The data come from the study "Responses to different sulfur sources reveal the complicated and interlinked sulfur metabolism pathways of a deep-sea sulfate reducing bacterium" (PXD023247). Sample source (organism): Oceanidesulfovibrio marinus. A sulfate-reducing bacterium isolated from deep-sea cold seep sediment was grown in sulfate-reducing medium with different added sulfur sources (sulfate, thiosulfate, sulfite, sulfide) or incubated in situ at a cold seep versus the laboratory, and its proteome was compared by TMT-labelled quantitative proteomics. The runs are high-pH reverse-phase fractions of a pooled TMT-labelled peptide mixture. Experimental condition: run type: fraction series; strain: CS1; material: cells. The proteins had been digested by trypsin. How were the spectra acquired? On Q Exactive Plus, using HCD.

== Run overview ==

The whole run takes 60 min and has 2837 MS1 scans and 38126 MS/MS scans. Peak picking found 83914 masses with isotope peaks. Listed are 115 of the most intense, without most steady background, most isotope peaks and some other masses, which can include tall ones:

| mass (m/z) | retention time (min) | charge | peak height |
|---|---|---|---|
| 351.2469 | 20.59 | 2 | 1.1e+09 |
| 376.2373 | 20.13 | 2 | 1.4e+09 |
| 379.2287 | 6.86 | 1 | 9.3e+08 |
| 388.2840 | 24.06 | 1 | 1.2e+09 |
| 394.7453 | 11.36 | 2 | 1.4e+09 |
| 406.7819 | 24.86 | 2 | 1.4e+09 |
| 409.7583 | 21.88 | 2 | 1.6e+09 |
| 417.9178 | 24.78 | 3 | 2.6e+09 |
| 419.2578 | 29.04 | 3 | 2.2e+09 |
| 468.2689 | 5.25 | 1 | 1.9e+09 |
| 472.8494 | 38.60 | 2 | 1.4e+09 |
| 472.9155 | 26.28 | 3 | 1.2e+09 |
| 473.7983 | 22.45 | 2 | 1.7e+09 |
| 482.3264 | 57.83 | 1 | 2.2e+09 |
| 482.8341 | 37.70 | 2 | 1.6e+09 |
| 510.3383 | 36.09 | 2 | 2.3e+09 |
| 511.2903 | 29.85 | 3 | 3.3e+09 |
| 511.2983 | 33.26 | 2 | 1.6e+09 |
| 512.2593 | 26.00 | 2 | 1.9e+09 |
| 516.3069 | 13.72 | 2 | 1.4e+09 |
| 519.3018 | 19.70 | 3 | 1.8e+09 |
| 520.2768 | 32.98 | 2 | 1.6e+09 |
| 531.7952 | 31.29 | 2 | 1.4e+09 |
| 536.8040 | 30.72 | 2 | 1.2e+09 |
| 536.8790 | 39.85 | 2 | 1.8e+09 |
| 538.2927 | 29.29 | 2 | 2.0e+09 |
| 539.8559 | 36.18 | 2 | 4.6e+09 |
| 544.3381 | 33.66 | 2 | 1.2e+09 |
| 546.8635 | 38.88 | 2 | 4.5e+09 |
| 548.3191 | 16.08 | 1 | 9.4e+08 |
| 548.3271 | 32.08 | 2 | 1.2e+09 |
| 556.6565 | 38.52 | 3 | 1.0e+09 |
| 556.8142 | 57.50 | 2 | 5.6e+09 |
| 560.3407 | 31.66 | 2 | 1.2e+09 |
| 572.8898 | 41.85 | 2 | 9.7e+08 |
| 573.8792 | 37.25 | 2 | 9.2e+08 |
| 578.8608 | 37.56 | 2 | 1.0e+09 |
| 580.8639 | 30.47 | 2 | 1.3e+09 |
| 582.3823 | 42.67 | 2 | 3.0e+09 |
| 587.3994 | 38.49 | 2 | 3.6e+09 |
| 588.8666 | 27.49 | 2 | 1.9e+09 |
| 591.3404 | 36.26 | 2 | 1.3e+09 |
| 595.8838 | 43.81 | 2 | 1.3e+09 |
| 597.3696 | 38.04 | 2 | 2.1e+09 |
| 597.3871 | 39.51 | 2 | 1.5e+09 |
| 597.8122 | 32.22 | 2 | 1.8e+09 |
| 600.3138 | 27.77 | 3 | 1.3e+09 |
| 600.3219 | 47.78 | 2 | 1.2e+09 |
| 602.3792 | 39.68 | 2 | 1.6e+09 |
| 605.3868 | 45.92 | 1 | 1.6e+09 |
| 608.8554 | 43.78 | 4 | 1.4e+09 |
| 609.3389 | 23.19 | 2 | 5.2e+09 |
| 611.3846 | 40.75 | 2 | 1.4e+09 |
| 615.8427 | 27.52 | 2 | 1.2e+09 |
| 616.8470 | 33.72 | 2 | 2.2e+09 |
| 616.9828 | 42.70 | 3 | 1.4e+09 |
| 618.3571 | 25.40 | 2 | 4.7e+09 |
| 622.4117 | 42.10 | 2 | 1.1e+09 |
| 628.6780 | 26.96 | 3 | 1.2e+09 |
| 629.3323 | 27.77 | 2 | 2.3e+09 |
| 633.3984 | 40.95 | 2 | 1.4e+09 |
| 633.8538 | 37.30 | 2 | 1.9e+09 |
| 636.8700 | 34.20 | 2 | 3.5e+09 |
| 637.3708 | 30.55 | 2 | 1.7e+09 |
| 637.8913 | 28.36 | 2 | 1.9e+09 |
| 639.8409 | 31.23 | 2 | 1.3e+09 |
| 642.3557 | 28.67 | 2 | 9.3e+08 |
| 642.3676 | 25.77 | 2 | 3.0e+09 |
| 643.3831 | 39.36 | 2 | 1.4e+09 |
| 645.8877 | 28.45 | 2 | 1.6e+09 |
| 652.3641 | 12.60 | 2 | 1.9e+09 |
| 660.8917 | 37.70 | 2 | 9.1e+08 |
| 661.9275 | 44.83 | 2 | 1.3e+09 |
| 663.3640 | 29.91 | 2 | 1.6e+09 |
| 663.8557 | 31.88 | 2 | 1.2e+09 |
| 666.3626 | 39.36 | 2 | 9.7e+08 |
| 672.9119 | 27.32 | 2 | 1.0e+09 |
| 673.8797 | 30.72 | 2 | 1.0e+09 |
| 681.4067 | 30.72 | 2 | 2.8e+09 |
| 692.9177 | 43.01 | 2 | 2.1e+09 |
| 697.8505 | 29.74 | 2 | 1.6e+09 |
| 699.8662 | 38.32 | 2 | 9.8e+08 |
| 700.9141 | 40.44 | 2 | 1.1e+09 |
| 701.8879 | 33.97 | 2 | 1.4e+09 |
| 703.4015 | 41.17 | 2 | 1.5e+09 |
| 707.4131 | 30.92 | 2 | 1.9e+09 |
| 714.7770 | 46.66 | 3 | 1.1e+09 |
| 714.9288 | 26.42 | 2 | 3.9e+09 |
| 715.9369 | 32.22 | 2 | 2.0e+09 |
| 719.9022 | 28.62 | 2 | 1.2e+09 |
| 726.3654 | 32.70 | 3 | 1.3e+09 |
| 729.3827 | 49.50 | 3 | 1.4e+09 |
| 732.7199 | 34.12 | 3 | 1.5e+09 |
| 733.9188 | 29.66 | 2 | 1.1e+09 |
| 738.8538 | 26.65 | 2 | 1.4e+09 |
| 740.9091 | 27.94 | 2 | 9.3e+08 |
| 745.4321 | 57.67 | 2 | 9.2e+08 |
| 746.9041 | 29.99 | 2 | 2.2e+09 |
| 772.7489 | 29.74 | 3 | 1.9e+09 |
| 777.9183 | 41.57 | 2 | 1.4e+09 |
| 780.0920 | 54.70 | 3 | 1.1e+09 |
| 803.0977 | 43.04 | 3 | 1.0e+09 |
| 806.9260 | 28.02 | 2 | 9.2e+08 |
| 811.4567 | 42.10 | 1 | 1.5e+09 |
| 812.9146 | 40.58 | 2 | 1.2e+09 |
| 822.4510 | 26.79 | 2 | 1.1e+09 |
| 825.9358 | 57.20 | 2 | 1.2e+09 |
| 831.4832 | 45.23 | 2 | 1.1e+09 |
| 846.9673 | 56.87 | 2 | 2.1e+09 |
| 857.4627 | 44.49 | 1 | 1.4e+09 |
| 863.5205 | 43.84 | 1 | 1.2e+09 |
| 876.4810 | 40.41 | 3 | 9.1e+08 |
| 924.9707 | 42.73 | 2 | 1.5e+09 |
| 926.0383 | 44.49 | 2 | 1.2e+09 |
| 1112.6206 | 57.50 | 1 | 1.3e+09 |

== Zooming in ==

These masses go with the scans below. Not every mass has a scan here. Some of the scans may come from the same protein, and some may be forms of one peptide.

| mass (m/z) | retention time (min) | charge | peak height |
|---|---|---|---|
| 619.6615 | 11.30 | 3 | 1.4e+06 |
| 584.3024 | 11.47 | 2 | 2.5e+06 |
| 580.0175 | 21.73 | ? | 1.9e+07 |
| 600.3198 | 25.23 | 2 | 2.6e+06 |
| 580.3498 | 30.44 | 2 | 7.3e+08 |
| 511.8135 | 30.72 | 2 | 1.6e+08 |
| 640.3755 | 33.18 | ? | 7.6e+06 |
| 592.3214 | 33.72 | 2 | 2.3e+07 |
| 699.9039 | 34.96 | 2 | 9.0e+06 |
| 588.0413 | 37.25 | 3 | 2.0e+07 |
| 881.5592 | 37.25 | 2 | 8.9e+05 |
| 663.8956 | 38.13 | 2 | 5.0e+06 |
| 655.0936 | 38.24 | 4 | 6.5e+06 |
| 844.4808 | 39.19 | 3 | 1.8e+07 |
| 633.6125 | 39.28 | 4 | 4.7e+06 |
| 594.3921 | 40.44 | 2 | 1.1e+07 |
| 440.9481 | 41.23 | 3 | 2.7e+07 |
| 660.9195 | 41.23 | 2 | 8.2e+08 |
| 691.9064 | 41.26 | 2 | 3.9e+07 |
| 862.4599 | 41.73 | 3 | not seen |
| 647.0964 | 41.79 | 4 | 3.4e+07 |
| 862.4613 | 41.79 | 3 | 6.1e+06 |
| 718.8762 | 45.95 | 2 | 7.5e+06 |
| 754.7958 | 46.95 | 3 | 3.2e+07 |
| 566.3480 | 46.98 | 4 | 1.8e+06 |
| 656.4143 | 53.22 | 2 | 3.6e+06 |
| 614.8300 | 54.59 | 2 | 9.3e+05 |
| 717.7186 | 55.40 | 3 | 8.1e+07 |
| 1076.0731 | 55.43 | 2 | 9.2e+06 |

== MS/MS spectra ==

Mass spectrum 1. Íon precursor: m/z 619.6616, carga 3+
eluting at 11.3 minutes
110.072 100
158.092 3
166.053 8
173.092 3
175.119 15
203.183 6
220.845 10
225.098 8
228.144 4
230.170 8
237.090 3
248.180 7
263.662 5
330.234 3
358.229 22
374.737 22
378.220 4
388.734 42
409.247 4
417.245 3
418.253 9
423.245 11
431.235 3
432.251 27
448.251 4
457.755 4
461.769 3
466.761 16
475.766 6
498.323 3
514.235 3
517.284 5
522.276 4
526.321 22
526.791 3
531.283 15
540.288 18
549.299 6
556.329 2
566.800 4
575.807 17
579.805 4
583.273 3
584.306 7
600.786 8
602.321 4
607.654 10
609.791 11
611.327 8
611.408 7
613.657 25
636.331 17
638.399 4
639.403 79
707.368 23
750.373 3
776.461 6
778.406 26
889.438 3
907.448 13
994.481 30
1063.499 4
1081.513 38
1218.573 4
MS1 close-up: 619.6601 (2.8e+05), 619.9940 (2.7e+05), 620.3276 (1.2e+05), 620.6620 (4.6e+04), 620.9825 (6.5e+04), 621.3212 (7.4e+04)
Ranking:
1. [TMT6plex]-QPALHSSEAASTATTR: 99%
Source protein: Uncharacterized protein (E8L03_19470, A0ABX6NL63)
Interpreted peaks:
* 110.072 = immonium H
* 639.403 = b4+
* 388.734 = b5++
* 1081.513 = y11+
* 994.481 = y10+
* 432.251 = b6++
* 778.406 = y8+
* 613.657 = precursor-H2O+++
* 707.368 = y7+
* 526.321 = b3+
* 358.229 = b1+
* 540.288 = b8++
* 575.807 = b9++
* 636.331 = y6+
* 466.761 = b7-H2O++
* 175.119 = y1+
* 531.283 = y5-H2O+
* 907.448 = y9+
* 423.245 = b6-H2O++
* 609.791 = y12++
* 230.170 = tag ion
* 611.327 = b10++
* 225.098 = internal HS
* 600.786 = y12-H2O++
* 611.408 = a4+
* 475.766 = b7++
* 549.299 = y5+
* 776.461 = b5+
* 448.251 = y4+
* 566.800 = b9-H2O++
* 1063.499 = y11-H2O+
* 1218.573 = y12+
* 602.321 = b10-H2O++
* 330.234 = a1+
* 158.092 = y1-NH3+
* 173.092 = internal TA
* 750.373 = y15++
* 889.438 = y9-H2O+
* 498.323 = a3+

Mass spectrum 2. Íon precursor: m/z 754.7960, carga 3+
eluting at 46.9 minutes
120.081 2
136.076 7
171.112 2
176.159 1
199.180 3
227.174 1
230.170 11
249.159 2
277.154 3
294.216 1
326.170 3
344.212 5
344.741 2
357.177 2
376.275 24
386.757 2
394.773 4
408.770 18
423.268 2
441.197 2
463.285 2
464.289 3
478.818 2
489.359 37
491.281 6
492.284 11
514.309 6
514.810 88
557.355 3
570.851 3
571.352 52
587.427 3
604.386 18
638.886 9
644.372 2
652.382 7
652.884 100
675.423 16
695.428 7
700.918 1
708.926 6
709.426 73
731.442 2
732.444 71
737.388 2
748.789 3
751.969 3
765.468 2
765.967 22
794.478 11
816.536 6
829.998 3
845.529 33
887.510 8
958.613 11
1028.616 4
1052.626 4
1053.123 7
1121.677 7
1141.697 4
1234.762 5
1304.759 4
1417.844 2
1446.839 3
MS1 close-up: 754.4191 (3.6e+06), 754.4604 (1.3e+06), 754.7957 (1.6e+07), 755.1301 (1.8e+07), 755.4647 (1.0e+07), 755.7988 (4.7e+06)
Ranking:
1. [TMT6plex]-K[TMT6plex]TQPDIYLLGADLK[TMT6plex]: 99%
Source protein: Translocation protein TolB (DQK91_09460, A0A6P1ZGY7)
Interpreted peaks:
* 652.884 = b7++
* 514.810 = b5++
* 709.426 = b8++
* 732.444 = y5+
* 571.352 = b6++
* 489.359 = y2+
* 845.529 = y6+
* 376.275 = y1+
* 765.967 = b9++
* 408.770 = b3++
* 604.386 = y3+
* 675.423 = y4+
* 958.613 = y7+
* 230.170 = tag ion
* 794.478 = b10++
* 887.510 = b12++
* 136.076 = immonium Y
* 1121.677 = y8+
* 816.536 = b3+
* 1234.762 = y9+
* 1141.697 = b6+
* 1028.616 = b5+
* 1304.759 = b7+
* 277.154 = internal IY
* 199.180 = internal LL-CO
* 1446.839 = y11+
* 829.998 = b11++
* 748.789 = precursor-H2O+++
* 326.170 = internal PDI
* 587.427 = b1+
* 249.159 = internal IY-CO
* 1417.844 = b8+
* 344.741 = b2++
* 423.268 = y6++
* 357.177 = internal LGAD
* 171.112 = internal LG
* 644.372 = b7-NH3++
* 294.216 = b1++
* 227.174 = internal LL
* 700.918 = b8-NH3++

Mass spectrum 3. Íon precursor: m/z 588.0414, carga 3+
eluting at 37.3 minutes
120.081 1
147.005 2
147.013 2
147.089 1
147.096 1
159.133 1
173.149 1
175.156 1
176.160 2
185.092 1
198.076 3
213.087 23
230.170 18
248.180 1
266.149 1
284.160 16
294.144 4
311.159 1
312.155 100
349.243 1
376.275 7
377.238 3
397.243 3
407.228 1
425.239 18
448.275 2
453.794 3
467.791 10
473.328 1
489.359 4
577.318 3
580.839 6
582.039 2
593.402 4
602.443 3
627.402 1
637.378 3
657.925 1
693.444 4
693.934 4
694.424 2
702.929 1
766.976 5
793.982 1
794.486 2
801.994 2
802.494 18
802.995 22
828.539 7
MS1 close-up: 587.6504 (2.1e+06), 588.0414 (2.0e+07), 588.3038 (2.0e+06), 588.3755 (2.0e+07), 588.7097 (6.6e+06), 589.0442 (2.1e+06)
Ranking:
1. [TMT6plex]-FAEK[TMT6plex]PEILK[TMT6plex]: 99%
Source protein: Polyribonucleotide nucleotidyltransferase (pnp, A0ABX6NLN8)
Interpreted peaks:
* 230.170 = tag ion
* 467.791 = b4++
* 828.539 = y5+
* 376.275 = y1+
* 580.839 = b6++
* 593.402 = y6++
* 489.359 = y2+
* 693.444 = y8++
* 602.443 = y3+
* 377.238 = b1+
* 577.318 = b3+
* 637.378 = b7++
* 448.275 = b2+
* 582.039 = precursor-H2O+++
* 349.243 = a1+
* 657.925 = y7++
* 120.081 = immonium F

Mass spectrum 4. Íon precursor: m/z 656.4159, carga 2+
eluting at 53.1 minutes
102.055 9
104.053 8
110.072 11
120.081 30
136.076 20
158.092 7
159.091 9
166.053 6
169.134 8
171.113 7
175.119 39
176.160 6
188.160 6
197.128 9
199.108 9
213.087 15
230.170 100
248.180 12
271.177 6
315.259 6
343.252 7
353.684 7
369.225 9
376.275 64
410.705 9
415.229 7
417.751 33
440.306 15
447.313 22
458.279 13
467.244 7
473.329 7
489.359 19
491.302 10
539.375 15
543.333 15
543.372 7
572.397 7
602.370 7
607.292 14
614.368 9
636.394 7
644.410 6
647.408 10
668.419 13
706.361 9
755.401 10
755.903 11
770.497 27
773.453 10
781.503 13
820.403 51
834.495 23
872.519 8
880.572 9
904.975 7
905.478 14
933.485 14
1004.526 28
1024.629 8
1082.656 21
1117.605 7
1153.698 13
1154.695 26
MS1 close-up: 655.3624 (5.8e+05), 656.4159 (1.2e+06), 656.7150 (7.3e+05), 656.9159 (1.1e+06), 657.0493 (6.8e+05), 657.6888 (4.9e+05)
Ranking:
1. [TMT6plex]-PLVEIVSGLR: 99%
Source protein: ABC transporter ATP-binding protein (E8L03_08355, A0ABX6NEA7)
Interpreted peaks:
* 230.170 = tag ion
* 175.119 = y1+
* 539.375 = b3+
* 440.306 = b2+
* 781.503 = b5+
* 668.419 = b4+
* 773.453 = y7+
* 647.408 = precursor-H2O++
* 880.572 = b6+
* 102.055 = immonium E
* 1024.629 = b8+
* 872.519 = y8+
* 158.092 = y1-NH3+
* 415.229 = y4-NH3+
* 644.410 = y6+
* 271.177 = y2-NH3+

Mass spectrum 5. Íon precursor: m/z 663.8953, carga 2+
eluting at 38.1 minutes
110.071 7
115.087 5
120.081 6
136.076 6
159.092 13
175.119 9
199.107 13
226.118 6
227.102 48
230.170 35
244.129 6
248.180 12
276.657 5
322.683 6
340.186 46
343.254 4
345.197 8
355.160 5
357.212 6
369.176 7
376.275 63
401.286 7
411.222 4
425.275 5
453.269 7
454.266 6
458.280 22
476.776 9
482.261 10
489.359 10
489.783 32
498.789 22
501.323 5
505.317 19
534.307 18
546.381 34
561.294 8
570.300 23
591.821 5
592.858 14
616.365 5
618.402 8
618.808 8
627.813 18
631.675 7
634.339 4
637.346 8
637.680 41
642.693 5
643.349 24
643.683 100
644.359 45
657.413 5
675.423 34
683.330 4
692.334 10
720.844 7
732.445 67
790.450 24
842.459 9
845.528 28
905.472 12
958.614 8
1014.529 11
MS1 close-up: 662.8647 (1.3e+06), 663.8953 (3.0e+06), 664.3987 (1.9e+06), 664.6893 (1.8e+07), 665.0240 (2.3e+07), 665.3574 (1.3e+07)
Ranking:
1. AAPELLGGLEK[TMT6plex]: 99%
Source protein: Polyribonucleotide nucleotidyltransferase (pnp, A0ABX6NLN8)
Interpreted peaks:
* 732.445 = y5+
* 376.275 = y1+
* 340.186 = internal PEL
* 230.170 = tag ion
* 675.423 = y4+
* 845.528 = y6+
* 505.317 = y2+
* 592.858 = y9++
* 482.261 = b5+
* 958.614 = y7+
* 618.402 = y3+
* 369.176 = b4+
* 453.269 = internal PELL
* 454.266 = a5+
* 657.413 = y4-H2O+
* 115.087 = a2+
* 411.222 = internal APEL

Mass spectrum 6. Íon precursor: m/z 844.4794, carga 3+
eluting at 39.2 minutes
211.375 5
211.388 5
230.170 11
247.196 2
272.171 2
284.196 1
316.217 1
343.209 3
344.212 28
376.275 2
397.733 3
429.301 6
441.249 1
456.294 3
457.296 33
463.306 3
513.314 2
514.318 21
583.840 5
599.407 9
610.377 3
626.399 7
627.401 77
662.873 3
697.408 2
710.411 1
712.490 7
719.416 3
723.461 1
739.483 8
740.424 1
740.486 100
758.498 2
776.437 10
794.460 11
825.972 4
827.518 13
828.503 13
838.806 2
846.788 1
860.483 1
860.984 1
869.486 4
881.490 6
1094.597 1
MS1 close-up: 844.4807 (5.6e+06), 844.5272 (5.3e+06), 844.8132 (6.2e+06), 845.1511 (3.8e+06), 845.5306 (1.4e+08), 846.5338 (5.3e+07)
Ranking:
1. [TMT6plex]-VQRPLVEDASINVSPSFSK[TMT6plex]: 99%
Source protein: Translocation protein TolB (DQK91_09460, A0A6P1ZGY7)
Interpreted peaks:
* 457.296 = b2+
* 230.170 = tag ion
* 794.460 = y5+
* 776.437 = b12++
* 881.490 = y6+
* 429.301 = a2+
* 583.840 = b8++
* 869.486 = b14++
* 825.972 = b13++
* 397.733 = y5++
* 662.873 = b10++
* 463.306 = y2+
* 610.377 = y3+
* 719.416 = b11++
* 697.408 = y4+
* 376.275 = y1+
* 838.806 = precursor-NH3+++
* 441.249 = y6++
* 860.984 = b14-H2O++ M+1
* 860.483 = b14-H2O++
* 710.411 = b11-H2O++
* 1094.597 = y8+

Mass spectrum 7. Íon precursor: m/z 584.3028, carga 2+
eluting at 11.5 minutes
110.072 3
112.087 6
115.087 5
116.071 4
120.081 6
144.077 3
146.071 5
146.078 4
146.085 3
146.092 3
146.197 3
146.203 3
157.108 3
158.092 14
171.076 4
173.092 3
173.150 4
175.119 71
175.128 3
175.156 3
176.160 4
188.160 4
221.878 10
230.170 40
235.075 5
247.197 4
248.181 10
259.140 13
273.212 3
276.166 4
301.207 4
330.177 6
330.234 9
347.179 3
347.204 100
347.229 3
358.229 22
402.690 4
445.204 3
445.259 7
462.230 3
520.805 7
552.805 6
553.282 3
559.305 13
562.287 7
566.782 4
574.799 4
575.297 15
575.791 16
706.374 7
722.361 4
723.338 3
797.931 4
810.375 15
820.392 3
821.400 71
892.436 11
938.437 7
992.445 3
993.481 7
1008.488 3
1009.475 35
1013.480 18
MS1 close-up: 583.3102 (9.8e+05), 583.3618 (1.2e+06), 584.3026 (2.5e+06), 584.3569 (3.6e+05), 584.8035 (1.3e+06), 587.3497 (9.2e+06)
Ranking:
1. [TMT6plex]-QSNFDATR: 99%
Source protein: Polyribonucleotide nucleotidyltransferase (pnp, A0ABX6NLN8)
Interpreted peaks:
* 347.204 = y3+
* 821.400 = b5+
* 175.119 = y1+
* 230.170 = tag ion
* 358.229 = b1+
* 575.791 = precursor-NH3++
* 575.297 = precursor-H2O++
* 810.375 = y7+
* 158.092 = y1-NH3+
* 259.140 = y2-NH3+
* 559.305 = b3+
* 892.436 = b6+
* 330.234 = a1+
* 445.259 = b2+
* 706.374 = b4+
* 993.481 = b7+
* 120.081 = immonium F
* 330.177 = y3-NH3+
* 112.087 = immonium R-NH3
* 276.166 = y2+
* 173.092 = internal AT
* 462.230 = y4+
* 723.338 = y6+
* 445.204 = y4-NH3+
* 157.108 = y1-H2O+

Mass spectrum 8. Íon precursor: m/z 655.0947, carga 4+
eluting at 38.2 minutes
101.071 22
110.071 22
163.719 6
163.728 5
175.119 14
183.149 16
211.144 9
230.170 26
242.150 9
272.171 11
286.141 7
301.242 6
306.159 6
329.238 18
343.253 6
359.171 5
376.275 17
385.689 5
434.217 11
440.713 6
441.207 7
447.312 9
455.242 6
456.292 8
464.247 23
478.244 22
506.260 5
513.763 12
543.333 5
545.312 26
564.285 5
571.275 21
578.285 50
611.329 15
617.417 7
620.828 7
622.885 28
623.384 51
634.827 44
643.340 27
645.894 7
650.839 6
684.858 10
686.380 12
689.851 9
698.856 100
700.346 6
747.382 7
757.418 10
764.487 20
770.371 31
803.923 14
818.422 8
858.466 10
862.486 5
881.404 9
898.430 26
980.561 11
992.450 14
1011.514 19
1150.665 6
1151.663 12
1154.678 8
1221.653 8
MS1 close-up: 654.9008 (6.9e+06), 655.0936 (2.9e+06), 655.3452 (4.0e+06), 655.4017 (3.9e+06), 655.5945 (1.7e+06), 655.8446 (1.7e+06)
Ranking:
1. [TMT6plex]-AIEW[Dioxidation]GHAELQPLLQAQHQMR: 85%
Source protein: Polyribonucleotide nucleotidyltransferase (pnp, A0ABX6NLN8)
Interpreted peaks:
* 698.856 = b10++
* 578.285 = b8++
* 634.827 = b9++
* 770.371 = y6+
* 230.170 = tag ion
* 898.430 = y7+
* 101.071 = immonium Q
* 478.244 = b6++
* 110.071 = immonium H
* 571.275 = y4+
* 1011.514 = y8+
* 183.149 = internal PL-CO
* 611.329 = y10++
* 803.923 = b12++
* 175.119 = y1+
* 513.763 = b7++
* 434.217 = y3+
* 689.851 = b10-H2O++
* 242.150 = internal LQ
* 881.404 = y7-NH3+
* 211.144 = internal PL
* 1221.653 = y10+
* 818.422 = b5+
* 441.207 = y7-NH3++
* 747.382 = b11++
* 286.141 = y4++
* 306.159 = y2+
* 650.839 = precursor-NH3++++
* 506.260 = y8++
* 385.689 = y6++
* 543.333 = b3+

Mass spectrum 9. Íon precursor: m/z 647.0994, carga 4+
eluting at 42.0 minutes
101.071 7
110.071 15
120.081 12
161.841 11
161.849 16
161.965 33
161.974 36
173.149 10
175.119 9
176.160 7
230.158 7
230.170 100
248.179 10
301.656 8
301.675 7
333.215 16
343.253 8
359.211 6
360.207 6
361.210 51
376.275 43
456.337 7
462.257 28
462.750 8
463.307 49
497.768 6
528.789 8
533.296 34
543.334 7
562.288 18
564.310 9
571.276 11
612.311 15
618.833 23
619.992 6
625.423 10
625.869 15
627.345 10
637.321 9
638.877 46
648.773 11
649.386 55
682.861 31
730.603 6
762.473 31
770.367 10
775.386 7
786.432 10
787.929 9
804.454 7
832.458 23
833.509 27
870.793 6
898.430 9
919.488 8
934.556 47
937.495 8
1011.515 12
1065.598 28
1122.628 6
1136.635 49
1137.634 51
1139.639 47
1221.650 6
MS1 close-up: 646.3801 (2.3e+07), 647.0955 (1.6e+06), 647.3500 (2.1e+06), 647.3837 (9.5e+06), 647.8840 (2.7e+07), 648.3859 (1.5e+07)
Compared with scan 8, this peptide measures about 31.98 Da lighter. The peaks in common include that scan's b3+, y1+, y4+, y6+, y7+, y8+ and y10+. Moved by the same mass, divided by the ion's charge: scan 8's b5+ to 786.432, b7++ to 497.768, b8++ to 562.288, b9++ to 618.833, b10++ to 682.861.
Ranking:
1. [TMT6plex]-AIEWGHAELQPLLQAQHQMR: 99%
Source protein: Polyribonucleotide nucleotidyltransferase (pnp, A0ABX6NLN8)
Interpreted peaks:
* 230.170 = tag ion
* 682.861 = b10++
* 618.833 = b9++
* 562.288 = b8++
* 110.071 = immonium H
* 1011.515 = y8+
* 571.276 = y4+
* 786.432 = b5+
* 770.367 = y6+
* 787.929 = b12++
* 175.119 = y1+
* 898.430 = y7+
* 101.071 = immonium Q
* 543.334 = b3+
* 1221.650 = y10+
* 497.768 = b7++
Likely co-fragmented peptide: [TMT6plex]-MTALWSK[TMT6plex], charge 2, m/z 647.88; its peaks: y1+ 376.275, b2+ 462.257, y2+ 463.307, b3+ 533.296, y3+ 649.386, y4+ 762.473, b5+ 832.458, y5+ 833.509, b6+ 919.488, y6+ 934.556

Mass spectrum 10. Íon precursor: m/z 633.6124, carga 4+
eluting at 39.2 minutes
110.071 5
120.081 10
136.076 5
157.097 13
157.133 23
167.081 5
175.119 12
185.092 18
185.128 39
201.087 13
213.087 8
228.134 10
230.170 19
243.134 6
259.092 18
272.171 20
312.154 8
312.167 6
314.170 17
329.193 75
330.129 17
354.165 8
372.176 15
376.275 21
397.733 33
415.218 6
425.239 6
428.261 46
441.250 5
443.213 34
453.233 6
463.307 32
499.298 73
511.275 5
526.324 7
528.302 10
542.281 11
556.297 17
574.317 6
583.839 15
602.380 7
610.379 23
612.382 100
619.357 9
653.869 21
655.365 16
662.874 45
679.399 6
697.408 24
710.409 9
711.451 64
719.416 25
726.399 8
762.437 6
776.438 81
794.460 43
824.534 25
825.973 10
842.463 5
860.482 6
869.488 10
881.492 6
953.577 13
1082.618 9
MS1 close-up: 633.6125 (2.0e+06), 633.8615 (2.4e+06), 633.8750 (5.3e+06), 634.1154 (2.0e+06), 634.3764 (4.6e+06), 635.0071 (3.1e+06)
Same neutral mass as scan 6, in a different charge state and at about the same time. Recurring here: scan 6's y1+, y2+, y3+, y4+, y5+, y5++, y6+ and y6++.
Ranking:
1. [TMT6plex]-VQRPLVEDASINVSPSFSK[TMT6plex]: 99%
Source protein: Translocation protein TolB (DQK91_09460, A0A6P1ZGY7)
Interpreted peaks:
* 776.438 = b12++
* 662.874 = b10++
* 794.460 = y5+
* 397.733 = y5++
* 463.307 = y2+
* 719.416 = b11++
* 697.408 = y4+
* 610.379 = y3+
* 376.275 = y1+
* 653.869 = b10-H2O++
* 230.170 = tag ion
* 583.839 = b8++
* 120.081 = immonium F
* 825.973 = b13++
* 869.488 = b14++
* 619.357 = b9++
* 710.409 = b11-H2O++
* 526.324 = b7++
* 679.399 = y4-H2O+
* 881.492 = y6+
* 860.482 = b14-H2O++
* 441.250 = y6++

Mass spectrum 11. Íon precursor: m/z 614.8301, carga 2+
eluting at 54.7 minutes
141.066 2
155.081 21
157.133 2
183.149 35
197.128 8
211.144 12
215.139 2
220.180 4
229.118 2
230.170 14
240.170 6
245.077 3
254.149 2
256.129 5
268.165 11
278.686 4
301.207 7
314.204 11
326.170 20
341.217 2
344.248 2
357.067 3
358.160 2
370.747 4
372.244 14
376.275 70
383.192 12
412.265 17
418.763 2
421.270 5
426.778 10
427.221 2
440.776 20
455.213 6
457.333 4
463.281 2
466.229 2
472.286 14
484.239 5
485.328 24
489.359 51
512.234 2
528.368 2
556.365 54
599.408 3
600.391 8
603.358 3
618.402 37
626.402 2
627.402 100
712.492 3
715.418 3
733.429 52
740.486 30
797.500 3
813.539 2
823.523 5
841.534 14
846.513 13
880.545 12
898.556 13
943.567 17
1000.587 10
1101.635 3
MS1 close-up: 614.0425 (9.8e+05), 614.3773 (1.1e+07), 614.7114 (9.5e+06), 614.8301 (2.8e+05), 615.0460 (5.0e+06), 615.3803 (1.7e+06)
Ranking: no peptide assigned
Seems to contain ions of: [TMT6plex]-AAIAALTGPLDELK[TMT6plex], charge 3, m/z 614.38; its peaks: b2+ 372.244, y1+ 376.275, b3+ 485.328, y2+ 489.359, b4+ 556.365, y3+ 618.402, b5+ 627.402, y4+ 733.429, b6+ 740.486, b7+ 841.534, y5+ 846.513, b8+ 898.556, y6+ 943.567, y7+ 1000.587, y8+ 1101.635

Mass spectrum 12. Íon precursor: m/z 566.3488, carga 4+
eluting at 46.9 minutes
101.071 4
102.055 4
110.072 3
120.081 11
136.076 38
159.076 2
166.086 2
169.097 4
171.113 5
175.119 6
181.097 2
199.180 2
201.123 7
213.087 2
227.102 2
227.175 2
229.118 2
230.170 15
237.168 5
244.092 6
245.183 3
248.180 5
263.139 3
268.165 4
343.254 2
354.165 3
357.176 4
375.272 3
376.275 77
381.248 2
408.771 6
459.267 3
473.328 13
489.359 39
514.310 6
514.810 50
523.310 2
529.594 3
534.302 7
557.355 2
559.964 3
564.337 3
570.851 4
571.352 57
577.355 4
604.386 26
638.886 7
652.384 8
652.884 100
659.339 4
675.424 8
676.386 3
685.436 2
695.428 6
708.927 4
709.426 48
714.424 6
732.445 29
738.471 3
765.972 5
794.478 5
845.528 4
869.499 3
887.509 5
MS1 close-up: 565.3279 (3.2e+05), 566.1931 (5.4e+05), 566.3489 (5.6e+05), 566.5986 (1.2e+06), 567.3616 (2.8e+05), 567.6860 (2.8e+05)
The same neutral mass as scan 2, in a different charge state and at about the same time. The peaks in common include scan 2's b10++, b12++, y1+, y2+, y3+, y4+, y5+ and y6+.
Ranking:
1. [TMT6plex]-K[TMT6plex]TQPDIYLLGADLK[TMT6plex]: 99%
Source protein: Translocation protein TolB (DQK91_09460, A0A6P1ZGY7)
Interpreted peaks:
* 652.884 = b7++
* 376.275 = y1+
* 571.352 = b6++
* 514.810 = b5++
* 709.426 = b8++
* 489.359 = y2+
* 136.076 = immonium Y
* 732.445 = y5+
* 604.386 = y3+
* 230.170 = tag ion
* 675.424 = y4+
* 201.123 = internal DI-CO
* 408.771 = b3++
* 244.092 = internal GAD
* 765.972 = b9++
* 794.478 = b10++
* 171.113 = internal LG
* 887.509 = b12++
* 357.176 = internal LGAD
* 845.528 = y6+
* 101.071 = immonium Q
* 245.183 = y2++
* 213.087 = internal PD
* 199.180 = internal LL-CO
* 227.175 = internal LL
* 229.118 = internal DI

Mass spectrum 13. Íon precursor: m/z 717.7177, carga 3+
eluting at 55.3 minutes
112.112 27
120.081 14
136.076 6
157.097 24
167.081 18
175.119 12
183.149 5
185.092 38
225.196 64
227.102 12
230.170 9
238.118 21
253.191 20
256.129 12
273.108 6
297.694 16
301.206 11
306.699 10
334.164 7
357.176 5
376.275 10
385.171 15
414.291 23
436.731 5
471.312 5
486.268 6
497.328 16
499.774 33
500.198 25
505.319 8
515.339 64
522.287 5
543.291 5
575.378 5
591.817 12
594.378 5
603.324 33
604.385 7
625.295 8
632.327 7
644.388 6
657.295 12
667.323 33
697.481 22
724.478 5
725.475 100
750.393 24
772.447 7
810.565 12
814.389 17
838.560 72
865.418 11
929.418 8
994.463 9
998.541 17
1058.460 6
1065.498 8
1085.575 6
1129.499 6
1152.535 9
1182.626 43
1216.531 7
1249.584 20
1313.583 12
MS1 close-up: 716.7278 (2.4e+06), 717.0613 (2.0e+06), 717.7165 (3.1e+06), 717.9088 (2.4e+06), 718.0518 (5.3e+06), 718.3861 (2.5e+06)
Ranking:
1. [TMT6plex]-AITPILPSAEDFPFTM[Oxidation]R: 99%
Source protein: Polyribonucleotide nucleotidyltransferase (pnp, A0ABX6NLN8)
Interpreted peaks:
* 725.475 = b5+
* 838.560 = b6+
* 515.339 = b3+
* 667.323 = y5+
* 603.324 = y5-CH4SO+
* 500.198 = internal PSAED
* 750.393 = y6-CH4SO+
* 414.291 = b2+
* 697.481 = a5+
* 238.118 = internal PSA-H2O
* 1249.584 = y11-CH4SO+
* 814.389 = y6+
* 497.328 = b3-H2O+
* 385.171 = internal PSAE
* 120.081 = immonium F
* 810.565 = a6+
* 657.295 = y11++
* 175.119 = y1+
* 256.129 = internal PSA
* 1313.583 = y11+
* 301.206 = b1+
* 865.418 = y7-CH4SO+
* 1152.535 = y10-CH4SO+
* 994.463 = y8-CH4SO+
* 230.170 = tag ion
* 1065.498 = y9-CH4SO+
* 625.295 = y11-CH4SO++
* 929.418 = y7+
* 334.164 = y5++
* 1216.531 = y10+
* 1129.499 = y9+
* 1058.460 = y8+
* 594.378 = b4-H2O+

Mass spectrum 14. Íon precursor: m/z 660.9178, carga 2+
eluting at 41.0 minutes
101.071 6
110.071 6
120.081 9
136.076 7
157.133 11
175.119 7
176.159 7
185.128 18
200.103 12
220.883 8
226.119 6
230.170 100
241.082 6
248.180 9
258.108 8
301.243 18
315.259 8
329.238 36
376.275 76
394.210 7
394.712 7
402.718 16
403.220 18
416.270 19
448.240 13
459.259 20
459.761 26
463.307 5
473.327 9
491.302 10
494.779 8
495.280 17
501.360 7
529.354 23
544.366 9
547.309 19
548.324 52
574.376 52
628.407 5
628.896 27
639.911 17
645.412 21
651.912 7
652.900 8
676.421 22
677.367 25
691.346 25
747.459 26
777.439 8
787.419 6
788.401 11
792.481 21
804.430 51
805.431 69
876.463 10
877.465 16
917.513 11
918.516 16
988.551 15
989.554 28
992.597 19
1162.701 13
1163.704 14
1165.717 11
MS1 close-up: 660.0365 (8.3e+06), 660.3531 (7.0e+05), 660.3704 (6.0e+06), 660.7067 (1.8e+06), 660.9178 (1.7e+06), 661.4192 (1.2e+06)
Ranking:
1. [TMT6plex]-VSIFAPTK[TMT6plex]: 99%
Source protein: Polyribonucleotide nucleotidyltransferase (pnp, A0ABX6NLN8)
Interpreted peaks:
* 230.170 = tag ion
* 376.275 = y1+
* 574.376 = y3+
* 329.238 = b1+
* 747.459 = b5+
* 529.354 = b3+
* 676.421 = b4+
* 792.481 = y5+
* 645.412 = y4+
* 992.597 = y7+
* 416.270 = b2+
* 301.243 = a1+
* 120.081 = immonium F
* 501.360 = a3+
* 651.912 = precursor-H2O++
Likely co-fragmented peptide: [TMT6plex]-STSEGLIALAQEGDK[TMT6plex], charge 3, m/z 659.70; its peaks: y2+ 491.302, y3+ 548.324, y4+ 677.367, b5+ 691.346, b6+ 804.430, y6+ 876.463, b7+ 917.513, b8+ 988.551

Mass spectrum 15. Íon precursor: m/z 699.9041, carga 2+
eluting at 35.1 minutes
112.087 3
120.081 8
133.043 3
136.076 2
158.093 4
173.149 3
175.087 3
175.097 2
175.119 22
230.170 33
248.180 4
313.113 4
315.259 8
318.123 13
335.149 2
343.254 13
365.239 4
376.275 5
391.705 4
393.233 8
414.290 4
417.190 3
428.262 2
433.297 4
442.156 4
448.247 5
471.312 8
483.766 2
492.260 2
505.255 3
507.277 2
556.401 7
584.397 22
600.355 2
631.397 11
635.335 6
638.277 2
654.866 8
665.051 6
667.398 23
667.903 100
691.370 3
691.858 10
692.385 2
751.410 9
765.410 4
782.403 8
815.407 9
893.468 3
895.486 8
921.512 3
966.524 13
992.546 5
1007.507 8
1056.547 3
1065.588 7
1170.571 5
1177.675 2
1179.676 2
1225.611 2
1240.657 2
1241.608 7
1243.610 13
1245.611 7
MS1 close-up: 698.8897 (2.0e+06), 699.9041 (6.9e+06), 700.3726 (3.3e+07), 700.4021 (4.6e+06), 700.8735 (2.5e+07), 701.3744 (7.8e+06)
Ranking:
1. [TMT6plex]-IAGIPPEVM[Oxidation]AR: 99%
Source protein: Polyribonucleotide nucleotidyltransferase (pnp, A0ABX6NLN8)
Interpreted peaks:
* 667.903 = precursor-CH4SO++
* 230.170 = tag ion
* 175.119 = y1+
* 584.397 = b4+
* 343.254 = b1+
* 751.410 = y7-CH4SO+
* 815.407 = y7+
* 471.312 = b3+
* 315.259 = a1+
* 556.401 = a4+
* 992.546 = y10-CH4SO+
* 414.290 = b2+
* 158.093 = y1-NH3+
* 112.087 = immonium R-NH3
* 1056.547 = y10+
* 921.512 = y9-CH4SO+
* 492.260 = y4+
* 428.262 = y4-CH4SO+
Likely co-fragmented peptide: [TMT6plex]-YNQFLAVC[Carbamidomethyl]R, charge 2, m/z 700.37; its peaks: y2+ 335.149, y4+ 505.255, b2+ 507.277, b3+ 635.335, y6+ 765.410, b4+ 782.403, y7+ 893.468, b5+ 895.486, b6+ 966.524, y8+ 1007.507, b7+ 1065.588

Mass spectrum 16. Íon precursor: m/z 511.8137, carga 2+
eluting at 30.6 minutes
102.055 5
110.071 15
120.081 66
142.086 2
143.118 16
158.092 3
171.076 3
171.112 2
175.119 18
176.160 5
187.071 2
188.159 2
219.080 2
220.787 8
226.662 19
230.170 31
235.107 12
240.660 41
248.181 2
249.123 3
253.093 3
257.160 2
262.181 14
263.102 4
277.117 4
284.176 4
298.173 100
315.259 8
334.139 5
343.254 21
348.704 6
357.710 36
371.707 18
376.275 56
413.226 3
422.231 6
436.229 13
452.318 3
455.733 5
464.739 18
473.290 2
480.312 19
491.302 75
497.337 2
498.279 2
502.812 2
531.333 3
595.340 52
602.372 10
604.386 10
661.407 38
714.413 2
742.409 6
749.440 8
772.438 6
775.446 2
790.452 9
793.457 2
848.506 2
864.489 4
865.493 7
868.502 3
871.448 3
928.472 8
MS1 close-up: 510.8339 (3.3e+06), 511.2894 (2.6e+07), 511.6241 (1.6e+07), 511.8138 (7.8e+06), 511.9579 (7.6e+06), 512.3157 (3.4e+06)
Ranking:
1. [TMT6plex]-STLAFVR: 90%
Source protein: Translocation protein TolB (DQK91_09460, A0A6P1ZGY7)
Interpreted peaks:
* 120.081 = immonium F
* 230.170 = tag ion
* 175.119 = y1+
* 602.372 = b4+
* 749.440 = b5+
* 158.092 = y1-NH3+
* 531.333 = b3+
* 257.160 = y2-NH3+
* 848.506 = b6+
* 502.812 = precursor-H2O++
Likely co-fragmented peptide: [TMT6plex]-IHDFEGIDK[TMT6plex], charge 3, m/z 511.29; its peaks: y1+ 376.275, b2+ 480.312, y2+ 491.302, b3+ 595.340, y3+ 604.386, y4+ 661.407, b4+ 742.409, y5+ 790.452, b5+ 871.448, b6+ 928.472

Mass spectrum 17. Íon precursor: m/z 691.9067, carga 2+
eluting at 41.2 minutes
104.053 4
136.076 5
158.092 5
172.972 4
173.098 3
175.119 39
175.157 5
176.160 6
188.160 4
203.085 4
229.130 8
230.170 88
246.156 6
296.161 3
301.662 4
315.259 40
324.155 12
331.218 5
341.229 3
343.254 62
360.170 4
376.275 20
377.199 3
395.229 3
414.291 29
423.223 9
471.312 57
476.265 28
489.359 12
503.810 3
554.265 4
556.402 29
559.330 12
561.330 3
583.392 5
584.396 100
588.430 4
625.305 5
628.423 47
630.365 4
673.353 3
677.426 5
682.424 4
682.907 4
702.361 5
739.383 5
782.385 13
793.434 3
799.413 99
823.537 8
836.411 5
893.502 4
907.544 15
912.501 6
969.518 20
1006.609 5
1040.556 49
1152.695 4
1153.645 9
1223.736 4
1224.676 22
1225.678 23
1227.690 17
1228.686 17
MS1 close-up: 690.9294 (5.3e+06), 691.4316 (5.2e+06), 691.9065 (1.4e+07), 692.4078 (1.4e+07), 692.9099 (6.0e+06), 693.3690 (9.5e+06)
Against scan 15, the neutral mass is about 15.99 Da lighter. The peaks in common include scan 15's b1+, b2+, b3+, b4+ and y1+. Shifted by that mass: scan 15's y4+ to 476.265, y7+ to 799.413, y10+ to 1040.556.
Ranking:
1. [TMT6plex]-IAGIPPEVMAR: 99%
Source protein: Polyribonucleotide nucleotidyltransferase (pnp, A0ABX6NLN8)
Interpreted peaks:
* 584.396 = b4+
* 799.413 = y7+
* 230.170 = tag ion
* 343.254 = b1+
* 471.312 = b3+
* 1040.556 = y10+
* 315.259 = a1+
* 175.119 = y1+
* 556.402 = a4+
* 414.291 = b2+
* 476.265 = y4+
* 969.518 = y9+
* 907.544 = b7+
* 782.385 = y7-NH3+
* 324.155 = internal PPE
* 423.223 = internal PPEV
* 229.130 = y2-NH3+
* 246.156 = y2+
* 912.501 = y8+
* 625.305 = internal PPEVMA
* 158.092 = y1-NH3+
* 1006.609 = b8+
* 702.361 = y6+
* 104.053 = immonium M
* 360.170 = y3-NH3+
* 203.085 = internal MA
* 554.265 = internal PPEVM
* 377.199 = y3+
Likely co-fragmented peptide: [TMT6plex]-TLDAYVLK[TMT6plex], charge 2, m/z 690.93; its peaks: y1+ 376.275, y2+ 489.359, b3+ 559.330, y3+ 588.430, b4+ 630.365, b5+ 793.434

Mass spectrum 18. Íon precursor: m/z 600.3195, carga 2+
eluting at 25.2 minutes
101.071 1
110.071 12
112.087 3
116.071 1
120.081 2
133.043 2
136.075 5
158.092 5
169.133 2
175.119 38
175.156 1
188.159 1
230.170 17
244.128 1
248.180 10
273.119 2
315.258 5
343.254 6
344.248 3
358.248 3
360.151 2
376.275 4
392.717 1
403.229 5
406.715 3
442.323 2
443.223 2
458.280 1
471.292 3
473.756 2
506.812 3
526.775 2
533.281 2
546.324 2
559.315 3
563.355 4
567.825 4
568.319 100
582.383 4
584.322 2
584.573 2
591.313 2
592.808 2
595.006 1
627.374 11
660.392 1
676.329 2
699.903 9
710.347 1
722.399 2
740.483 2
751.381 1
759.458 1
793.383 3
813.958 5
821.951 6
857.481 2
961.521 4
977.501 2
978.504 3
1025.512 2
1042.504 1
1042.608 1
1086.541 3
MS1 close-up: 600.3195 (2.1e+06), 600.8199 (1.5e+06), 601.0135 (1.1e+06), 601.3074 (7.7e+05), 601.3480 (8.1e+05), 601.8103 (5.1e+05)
Ranking:
1. [TMT6plex]-LM[Oxidation]AYVSDR: 90%
Source protein: Translocation protein TolB (DQK91_09460, A0A6P1ZGY7)
Interpreted peaks:
* 568.319 = precursor-CH4SO++
* 175.119 = y1+
* 230.170 = tag ion
* 343.254 = b1+
* 158.092 = y1-NH3+
* 136.075 = immonium Y
* 315.258 = a1+
* 961.521 = b7-CH4SO+
* 793.383 = y7-CH4SO+
* 112.087 = immonium R-NH3
* 360.151 = y3-NH3+
* 273.119 = y2-NH3+
* 1025.512 = b7+
* 591.313 = precursor-H2O++
* 660.392 = b4-CH4SO+
* 759.458 = b5-CH4SO+
* 710.347 = y6+

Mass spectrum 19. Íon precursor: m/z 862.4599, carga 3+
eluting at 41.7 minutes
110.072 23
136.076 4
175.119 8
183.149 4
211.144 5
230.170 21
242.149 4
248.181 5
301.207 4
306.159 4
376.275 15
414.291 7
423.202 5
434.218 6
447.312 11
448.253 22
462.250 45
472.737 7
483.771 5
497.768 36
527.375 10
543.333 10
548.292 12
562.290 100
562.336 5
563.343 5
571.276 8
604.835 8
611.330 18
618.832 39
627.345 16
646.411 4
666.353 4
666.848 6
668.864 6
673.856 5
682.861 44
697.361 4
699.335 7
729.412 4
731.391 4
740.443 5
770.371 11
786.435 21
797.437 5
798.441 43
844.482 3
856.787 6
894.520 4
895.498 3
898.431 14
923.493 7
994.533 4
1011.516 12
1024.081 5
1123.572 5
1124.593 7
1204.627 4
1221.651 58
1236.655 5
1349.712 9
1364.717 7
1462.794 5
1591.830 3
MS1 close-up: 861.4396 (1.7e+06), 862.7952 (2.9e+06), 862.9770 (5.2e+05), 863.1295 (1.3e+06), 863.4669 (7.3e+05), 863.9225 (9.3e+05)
The same neutral mass as scan 9, in a different charge state and at about the same time. Shared peaks include that scan's b9++, b10++, y1+, y4+, y6+, y7+, y8+ and y10+.
Ranking:
1. [TMT6plex]-AIEWGHAELQPLLQAQHQMR: 99%
Source protein: Polyribonucleotide nucleotidyltransferase (pnp, A0ABX6NLN8)
Interpreted peaks:
* 562.290 = b8++
* 1221.651 = y10+
* 462.250 = b6++
* 682.861 = b10++
* 618.832 = b9++
* 497.768 = b7++
* 110.072 = immonium H
* 230.170 = tag ion
* 786.435 = b5+
* 611.330 = y10++
* 898.431 = y7+
* 1011.516 = y8+
* 770.371 = y6+
* 543.333 = b3+
* 1349.712 = y11+
* 571.276 = y4+
* 175.119 = y1+
* 414.291 = b2+
* 923.493 = b6+
* 1364.717 = b10+
* 1124.593 = y9+
* 699.335 = y5+
* 666.848 = y11-NH3++
* 856.787 = precursor-NH3+++
* 434.218 = y3+
* 211.144 = internal PL
* 673.856 = b10-H2O++
* 1236.655 = b9+
* 1123.572 = b8+
* 1462.794 = y12+
* 306.159 = y2+
* 729.412 = b4+
* 183.149 = internal PL-CO
* 731.391 = b11++
* 1204.627 = y10-NH3+
* 242.149 = internal LQ
* 994.533 = b7+
* 301.207 = b1+
* 895.498 = a6+
* 1591.830 = y13+

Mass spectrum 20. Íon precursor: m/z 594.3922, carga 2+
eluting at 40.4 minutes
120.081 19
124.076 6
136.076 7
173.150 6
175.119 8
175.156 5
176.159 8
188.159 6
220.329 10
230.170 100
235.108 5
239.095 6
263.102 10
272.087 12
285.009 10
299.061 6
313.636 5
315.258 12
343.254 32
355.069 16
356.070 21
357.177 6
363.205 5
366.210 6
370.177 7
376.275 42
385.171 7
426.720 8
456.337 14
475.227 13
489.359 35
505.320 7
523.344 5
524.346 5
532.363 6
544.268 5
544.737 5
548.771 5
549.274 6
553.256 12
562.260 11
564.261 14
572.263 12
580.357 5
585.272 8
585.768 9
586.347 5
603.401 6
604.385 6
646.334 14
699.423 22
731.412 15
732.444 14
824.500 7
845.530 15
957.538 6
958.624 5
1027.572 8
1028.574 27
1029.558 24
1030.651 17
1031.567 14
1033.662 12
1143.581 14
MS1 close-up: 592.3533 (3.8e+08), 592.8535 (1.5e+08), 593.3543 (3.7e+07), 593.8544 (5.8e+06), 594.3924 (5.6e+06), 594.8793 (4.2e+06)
Compared with scan 12, this peptide measures about 1074.60 Da lighter. Recurring here: that scan's y1+, y2+, y3+, y5+ and y6+.
Ranking:
1. [TMT6plex]-LLGADLK[TMT6plex]: 95%
Source protein: Translocation protein TolB (DQK91_09460, A0A6P1ZGY7)
Interpreted peaks:
* 230.170 = tag ion
* 376.275 = y1+
* 489.359 = y2+
* 343.254 = b1+
* 699.423 = b5+
* 845.530 = y6+
* 456.337 = b2+
* 732.444 = y5+
* 315.258 = a1+
* 357.177 = internal LGAD
* 604.385 = y3+

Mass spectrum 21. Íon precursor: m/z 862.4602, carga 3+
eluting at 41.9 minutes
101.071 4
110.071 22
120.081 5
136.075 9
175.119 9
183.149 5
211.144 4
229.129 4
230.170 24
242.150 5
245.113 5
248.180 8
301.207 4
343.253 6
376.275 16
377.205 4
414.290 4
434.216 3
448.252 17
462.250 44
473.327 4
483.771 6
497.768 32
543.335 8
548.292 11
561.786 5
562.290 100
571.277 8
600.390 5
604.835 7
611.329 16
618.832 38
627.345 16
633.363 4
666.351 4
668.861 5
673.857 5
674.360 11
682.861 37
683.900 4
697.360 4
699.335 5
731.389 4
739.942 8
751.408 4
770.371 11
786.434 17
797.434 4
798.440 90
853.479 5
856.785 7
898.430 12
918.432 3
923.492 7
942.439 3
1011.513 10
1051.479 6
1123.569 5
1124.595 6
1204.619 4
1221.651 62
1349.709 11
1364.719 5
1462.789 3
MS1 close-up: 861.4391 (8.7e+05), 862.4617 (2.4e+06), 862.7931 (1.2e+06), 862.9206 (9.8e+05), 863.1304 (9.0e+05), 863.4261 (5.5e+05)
Same precursor as scan 19 and at about the same time. Shared peaks include that scan's y6+, y7+, y8+, y9+, y10+, y10++, y11+ and y12+.
Ranking:
1. [TMT6plex]-AIEWGHAELQPLLQAQHQMR: 99%
Source protein: Polyribonucleotide nucleotidyltransferase (pnp, A0ABX6NLN8)
Interpreted peaks:
* 562.290 = b8++
* 1221.651 = y10+
* 462.250 = b6++
* 618.832 = b9++
* 682.861 = b10++
* 497.768 = b7++
* 230.170 = tag ion
* 110.071 = immonium H
* 786.434 = b5+
* 611.329 = y10++
* 898.430 = y7+
* 1349.709 = y11+
* 770.371 = y6+
* 1011.513 = y8+
* 175.119 = y1+
* 543.335 = b3+
* 571.277 = y4+
* 923.492 = b6+
* 856.785 = precursor-NH3+++
* 1124.595 = y9+
* 1364.719 = b10+
* 673.857 = b10-H2O++
* 699.335 = y5+
* 1123.569 = b8+
* 242.150 = internal LQ
* 183.149 = internal PL-CO
* 1204.619 = y10-NH3+
* 211.144 = internal PL
* 301.207 = b1+
* 101.071 = immonium Q
* 731.389 = b11++
* 414.290 = b2+
* 434.216 = y3+
* 1462.789 = y12+

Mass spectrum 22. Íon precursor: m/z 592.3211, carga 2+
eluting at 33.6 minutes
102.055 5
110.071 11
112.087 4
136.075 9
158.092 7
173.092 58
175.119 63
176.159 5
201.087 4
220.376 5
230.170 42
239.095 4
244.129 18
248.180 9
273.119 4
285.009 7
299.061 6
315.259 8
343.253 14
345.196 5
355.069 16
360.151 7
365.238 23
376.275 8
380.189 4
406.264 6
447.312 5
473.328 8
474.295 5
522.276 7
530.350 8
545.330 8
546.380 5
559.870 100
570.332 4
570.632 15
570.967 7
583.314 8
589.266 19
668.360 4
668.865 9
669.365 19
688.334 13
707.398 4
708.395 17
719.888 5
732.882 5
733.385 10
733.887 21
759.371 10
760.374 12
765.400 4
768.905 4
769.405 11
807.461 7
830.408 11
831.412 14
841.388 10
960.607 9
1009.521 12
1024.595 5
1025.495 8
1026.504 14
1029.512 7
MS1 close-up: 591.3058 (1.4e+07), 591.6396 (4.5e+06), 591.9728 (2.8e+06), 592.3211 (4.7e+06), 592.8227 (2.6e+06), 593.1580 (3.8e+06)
Against scan 18, the neutral mass is about 16.00 Da lighter. Recurring here: that scan's b1+ and y1+. Shifted by that mass: that scan's b7+ to 1009.521.
Ranking:
1. [TMT6plex]-LMAYVSDR: 99%
Source protein: Translocation protein TolB (DQK91_09460, A0A6P1ZGY7)
Interpreted peaks:
* 175.119 = y1+
* 230.170 = tag ion
* 708.395 = b4+
* 343.253 = b1+
* 1009.521 = b7+
* 841.388 = y7+
* 136.075 = immonium Y
* 545.330 = b3+
* 315.259 = a1+
* 583.314 = precursor-H2O++
* 158.092 = y1-NH3+
* 360.151 = y3-NH3+
* 807.461 = b5+
* 474.295 = b2+
* 273.119 = y2-NH3+
* 112.087 = immonium R-NH3

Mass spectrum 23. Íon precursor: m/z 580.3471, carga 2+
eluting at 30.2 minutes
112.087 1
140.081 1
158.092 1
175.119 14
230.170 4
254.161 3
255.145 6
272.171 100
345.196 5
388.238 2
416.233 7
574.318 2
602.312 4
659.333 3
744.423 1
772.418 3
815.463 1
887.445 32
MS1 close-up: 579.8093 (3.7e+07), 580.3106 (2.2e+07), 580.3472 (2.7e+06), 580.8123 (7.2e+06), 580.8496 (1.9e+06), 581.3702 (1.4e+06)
Ranking:
1. [TMT6plex]-EIILETGR: 60%
Source protein: Polyribonucleotide nucleotidyltransferase (pnp, A0ABX6NLN8), if the peptide is right
Interpreted peaks:
* 175.119 = y1+
* 230.170 = tag ion
* 158.092 = y1-NH3+
* 112.087 = immonium R-NH3

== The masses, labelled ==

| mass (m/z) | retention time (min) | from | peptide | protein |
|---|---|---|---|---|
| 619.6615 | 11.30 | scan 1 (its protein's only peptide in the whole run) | [TMT6plex]-QPALHSSEAASTATTR | Uncharacterized protein (A0ABX6NL63) (rests on one peptide) |
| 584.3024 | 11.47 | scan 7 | [TMT6plex]-QSNFDATR | pnp |
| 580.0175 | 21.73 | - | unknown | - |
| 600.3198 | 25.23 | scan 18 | [TMT6plex]-LM[Oxidation]AYVSDR | Translocation protein TolB (A0A6P1ZGY7) |
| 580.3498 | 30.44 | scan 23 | [TMT6plex]-EIILETGR (uncertain) | pnp, if the peptide is right |
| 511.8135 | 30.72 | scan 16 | [TMT6plex]-STLAFVR | Translocation protein TolB (A0A6P1ZGY7) |
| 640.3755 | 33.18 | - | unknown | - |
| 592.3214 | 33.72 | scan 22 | [TMT6plex]-LMAYVSDR | Translocation protein TolB (A0A6P1ZGY7) |
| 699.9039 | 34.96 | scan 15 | [TMT6plex]-IAGIPPEVM[Oxidation]AR | pnp |
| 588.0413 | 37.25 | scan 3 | [TMT6plex]-FAEK[TMT6plex]PEILK[TMT6plex] | pnp |
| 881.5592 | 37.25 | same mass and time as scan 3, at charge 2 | [TMT6plex]-FAEK[TMT6plex]PEILK[TMT6plex] | pnp |
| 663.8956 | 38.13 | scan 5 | AAPELLGGLEK[TMT6plex] | pnp |
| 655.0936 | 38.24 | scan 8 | [TMT6plex]-AIEW[Dioxidation]GHAELQPLLQAQHQMR | pnp |
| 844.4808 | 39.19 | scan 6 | [TMT6plex]-VQRPLVEDASINVSPSFSK[TMT6plex] | Translocation protein TolB (A0A6P1ZGY7) |
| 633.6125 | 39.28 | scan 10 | [TMT6plex]-VQRPLVEDASINVSPSFSK[TMT6plex] | Translocation protein TolB (A0A6P1ZGY7) |
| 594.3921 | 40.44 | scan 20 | [TMT6plex]-LLGADLK[TMT6plex] | Translocation protein TolB (A0A6P1ZGY7) |
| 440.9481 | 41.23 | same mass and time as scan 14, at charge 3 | [TMT6plex]-VSIFAPTK[TMT6plex] | pnp |
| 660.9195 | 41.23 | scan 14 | [TMT6plex]-VSIFAPTK[TMT6plex] | pnp |
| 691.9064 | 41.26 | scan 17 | [TMT6plex]-IAGIPPEVMAR | pnp |
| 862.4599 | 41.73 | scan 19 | [TMT6plex]-AIEWGHAELQPLLQAQHQMR | pnp |
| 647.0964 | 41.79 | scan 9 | [TMT6plex]-AIEWGHAELQPLLQAQHQMR | pnp |
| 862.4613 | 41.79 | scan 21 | [TMT6plex]-AIEWGHAELQPLLQAQHQMR | pnp |
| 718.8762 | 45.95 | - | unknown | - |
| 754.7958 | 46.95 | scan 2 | [TMT6plex]-K[TMT6plex]TQPDIYLLGADLK[TMT6plex] | Translocation protein TolB (A0A6P1ZGY7) |
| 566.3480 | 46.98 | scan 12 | [TMT6plex]-K[TMT6plex]TQPDIYLLGADLK[TMT6plex] | Translocation protein TolB (A0A6P1ZGY7) |
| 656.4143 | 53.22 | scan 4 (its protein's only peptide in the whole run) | [TMT6plex]-PLVEIVSGLR | ABC transporter ATP-binding protein (A0ABX6NEA7) (rests on one peptide) |
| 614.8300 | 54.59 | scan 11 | unknown | - |
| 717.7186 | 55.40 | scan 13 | [TMT6plex]-AITPILPSAEDFPFTM[Oxidation]R | pnp |
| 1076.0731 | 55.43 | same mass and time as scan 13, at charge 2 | [TMT6plex]-AITPILPSAEDFPFTM[Oxidation]R | pnp |

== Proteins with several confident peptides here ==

- Scans 2, 6, 10, 12, 16, 18, 20 and 22: 5 peptides of Translocation protein TolB (DQK91_09460, A0A6P1ZGY7). These scans cover residues 161-167, 257-289 and 293-300 of its 423 residues.
- Scans 3, 5, 7, 8, 9, 13, 14, 15, 17, 19 and 21: 7 peptides of Polyribonucleotide nucleotidyltransferase (pnp, A0ABX6NLN8). These scans cover residues 2-9, 207-226, 290-309, 416-432, 517-527 and 601-608 of its 757 residues. Scan 23 may belong here too.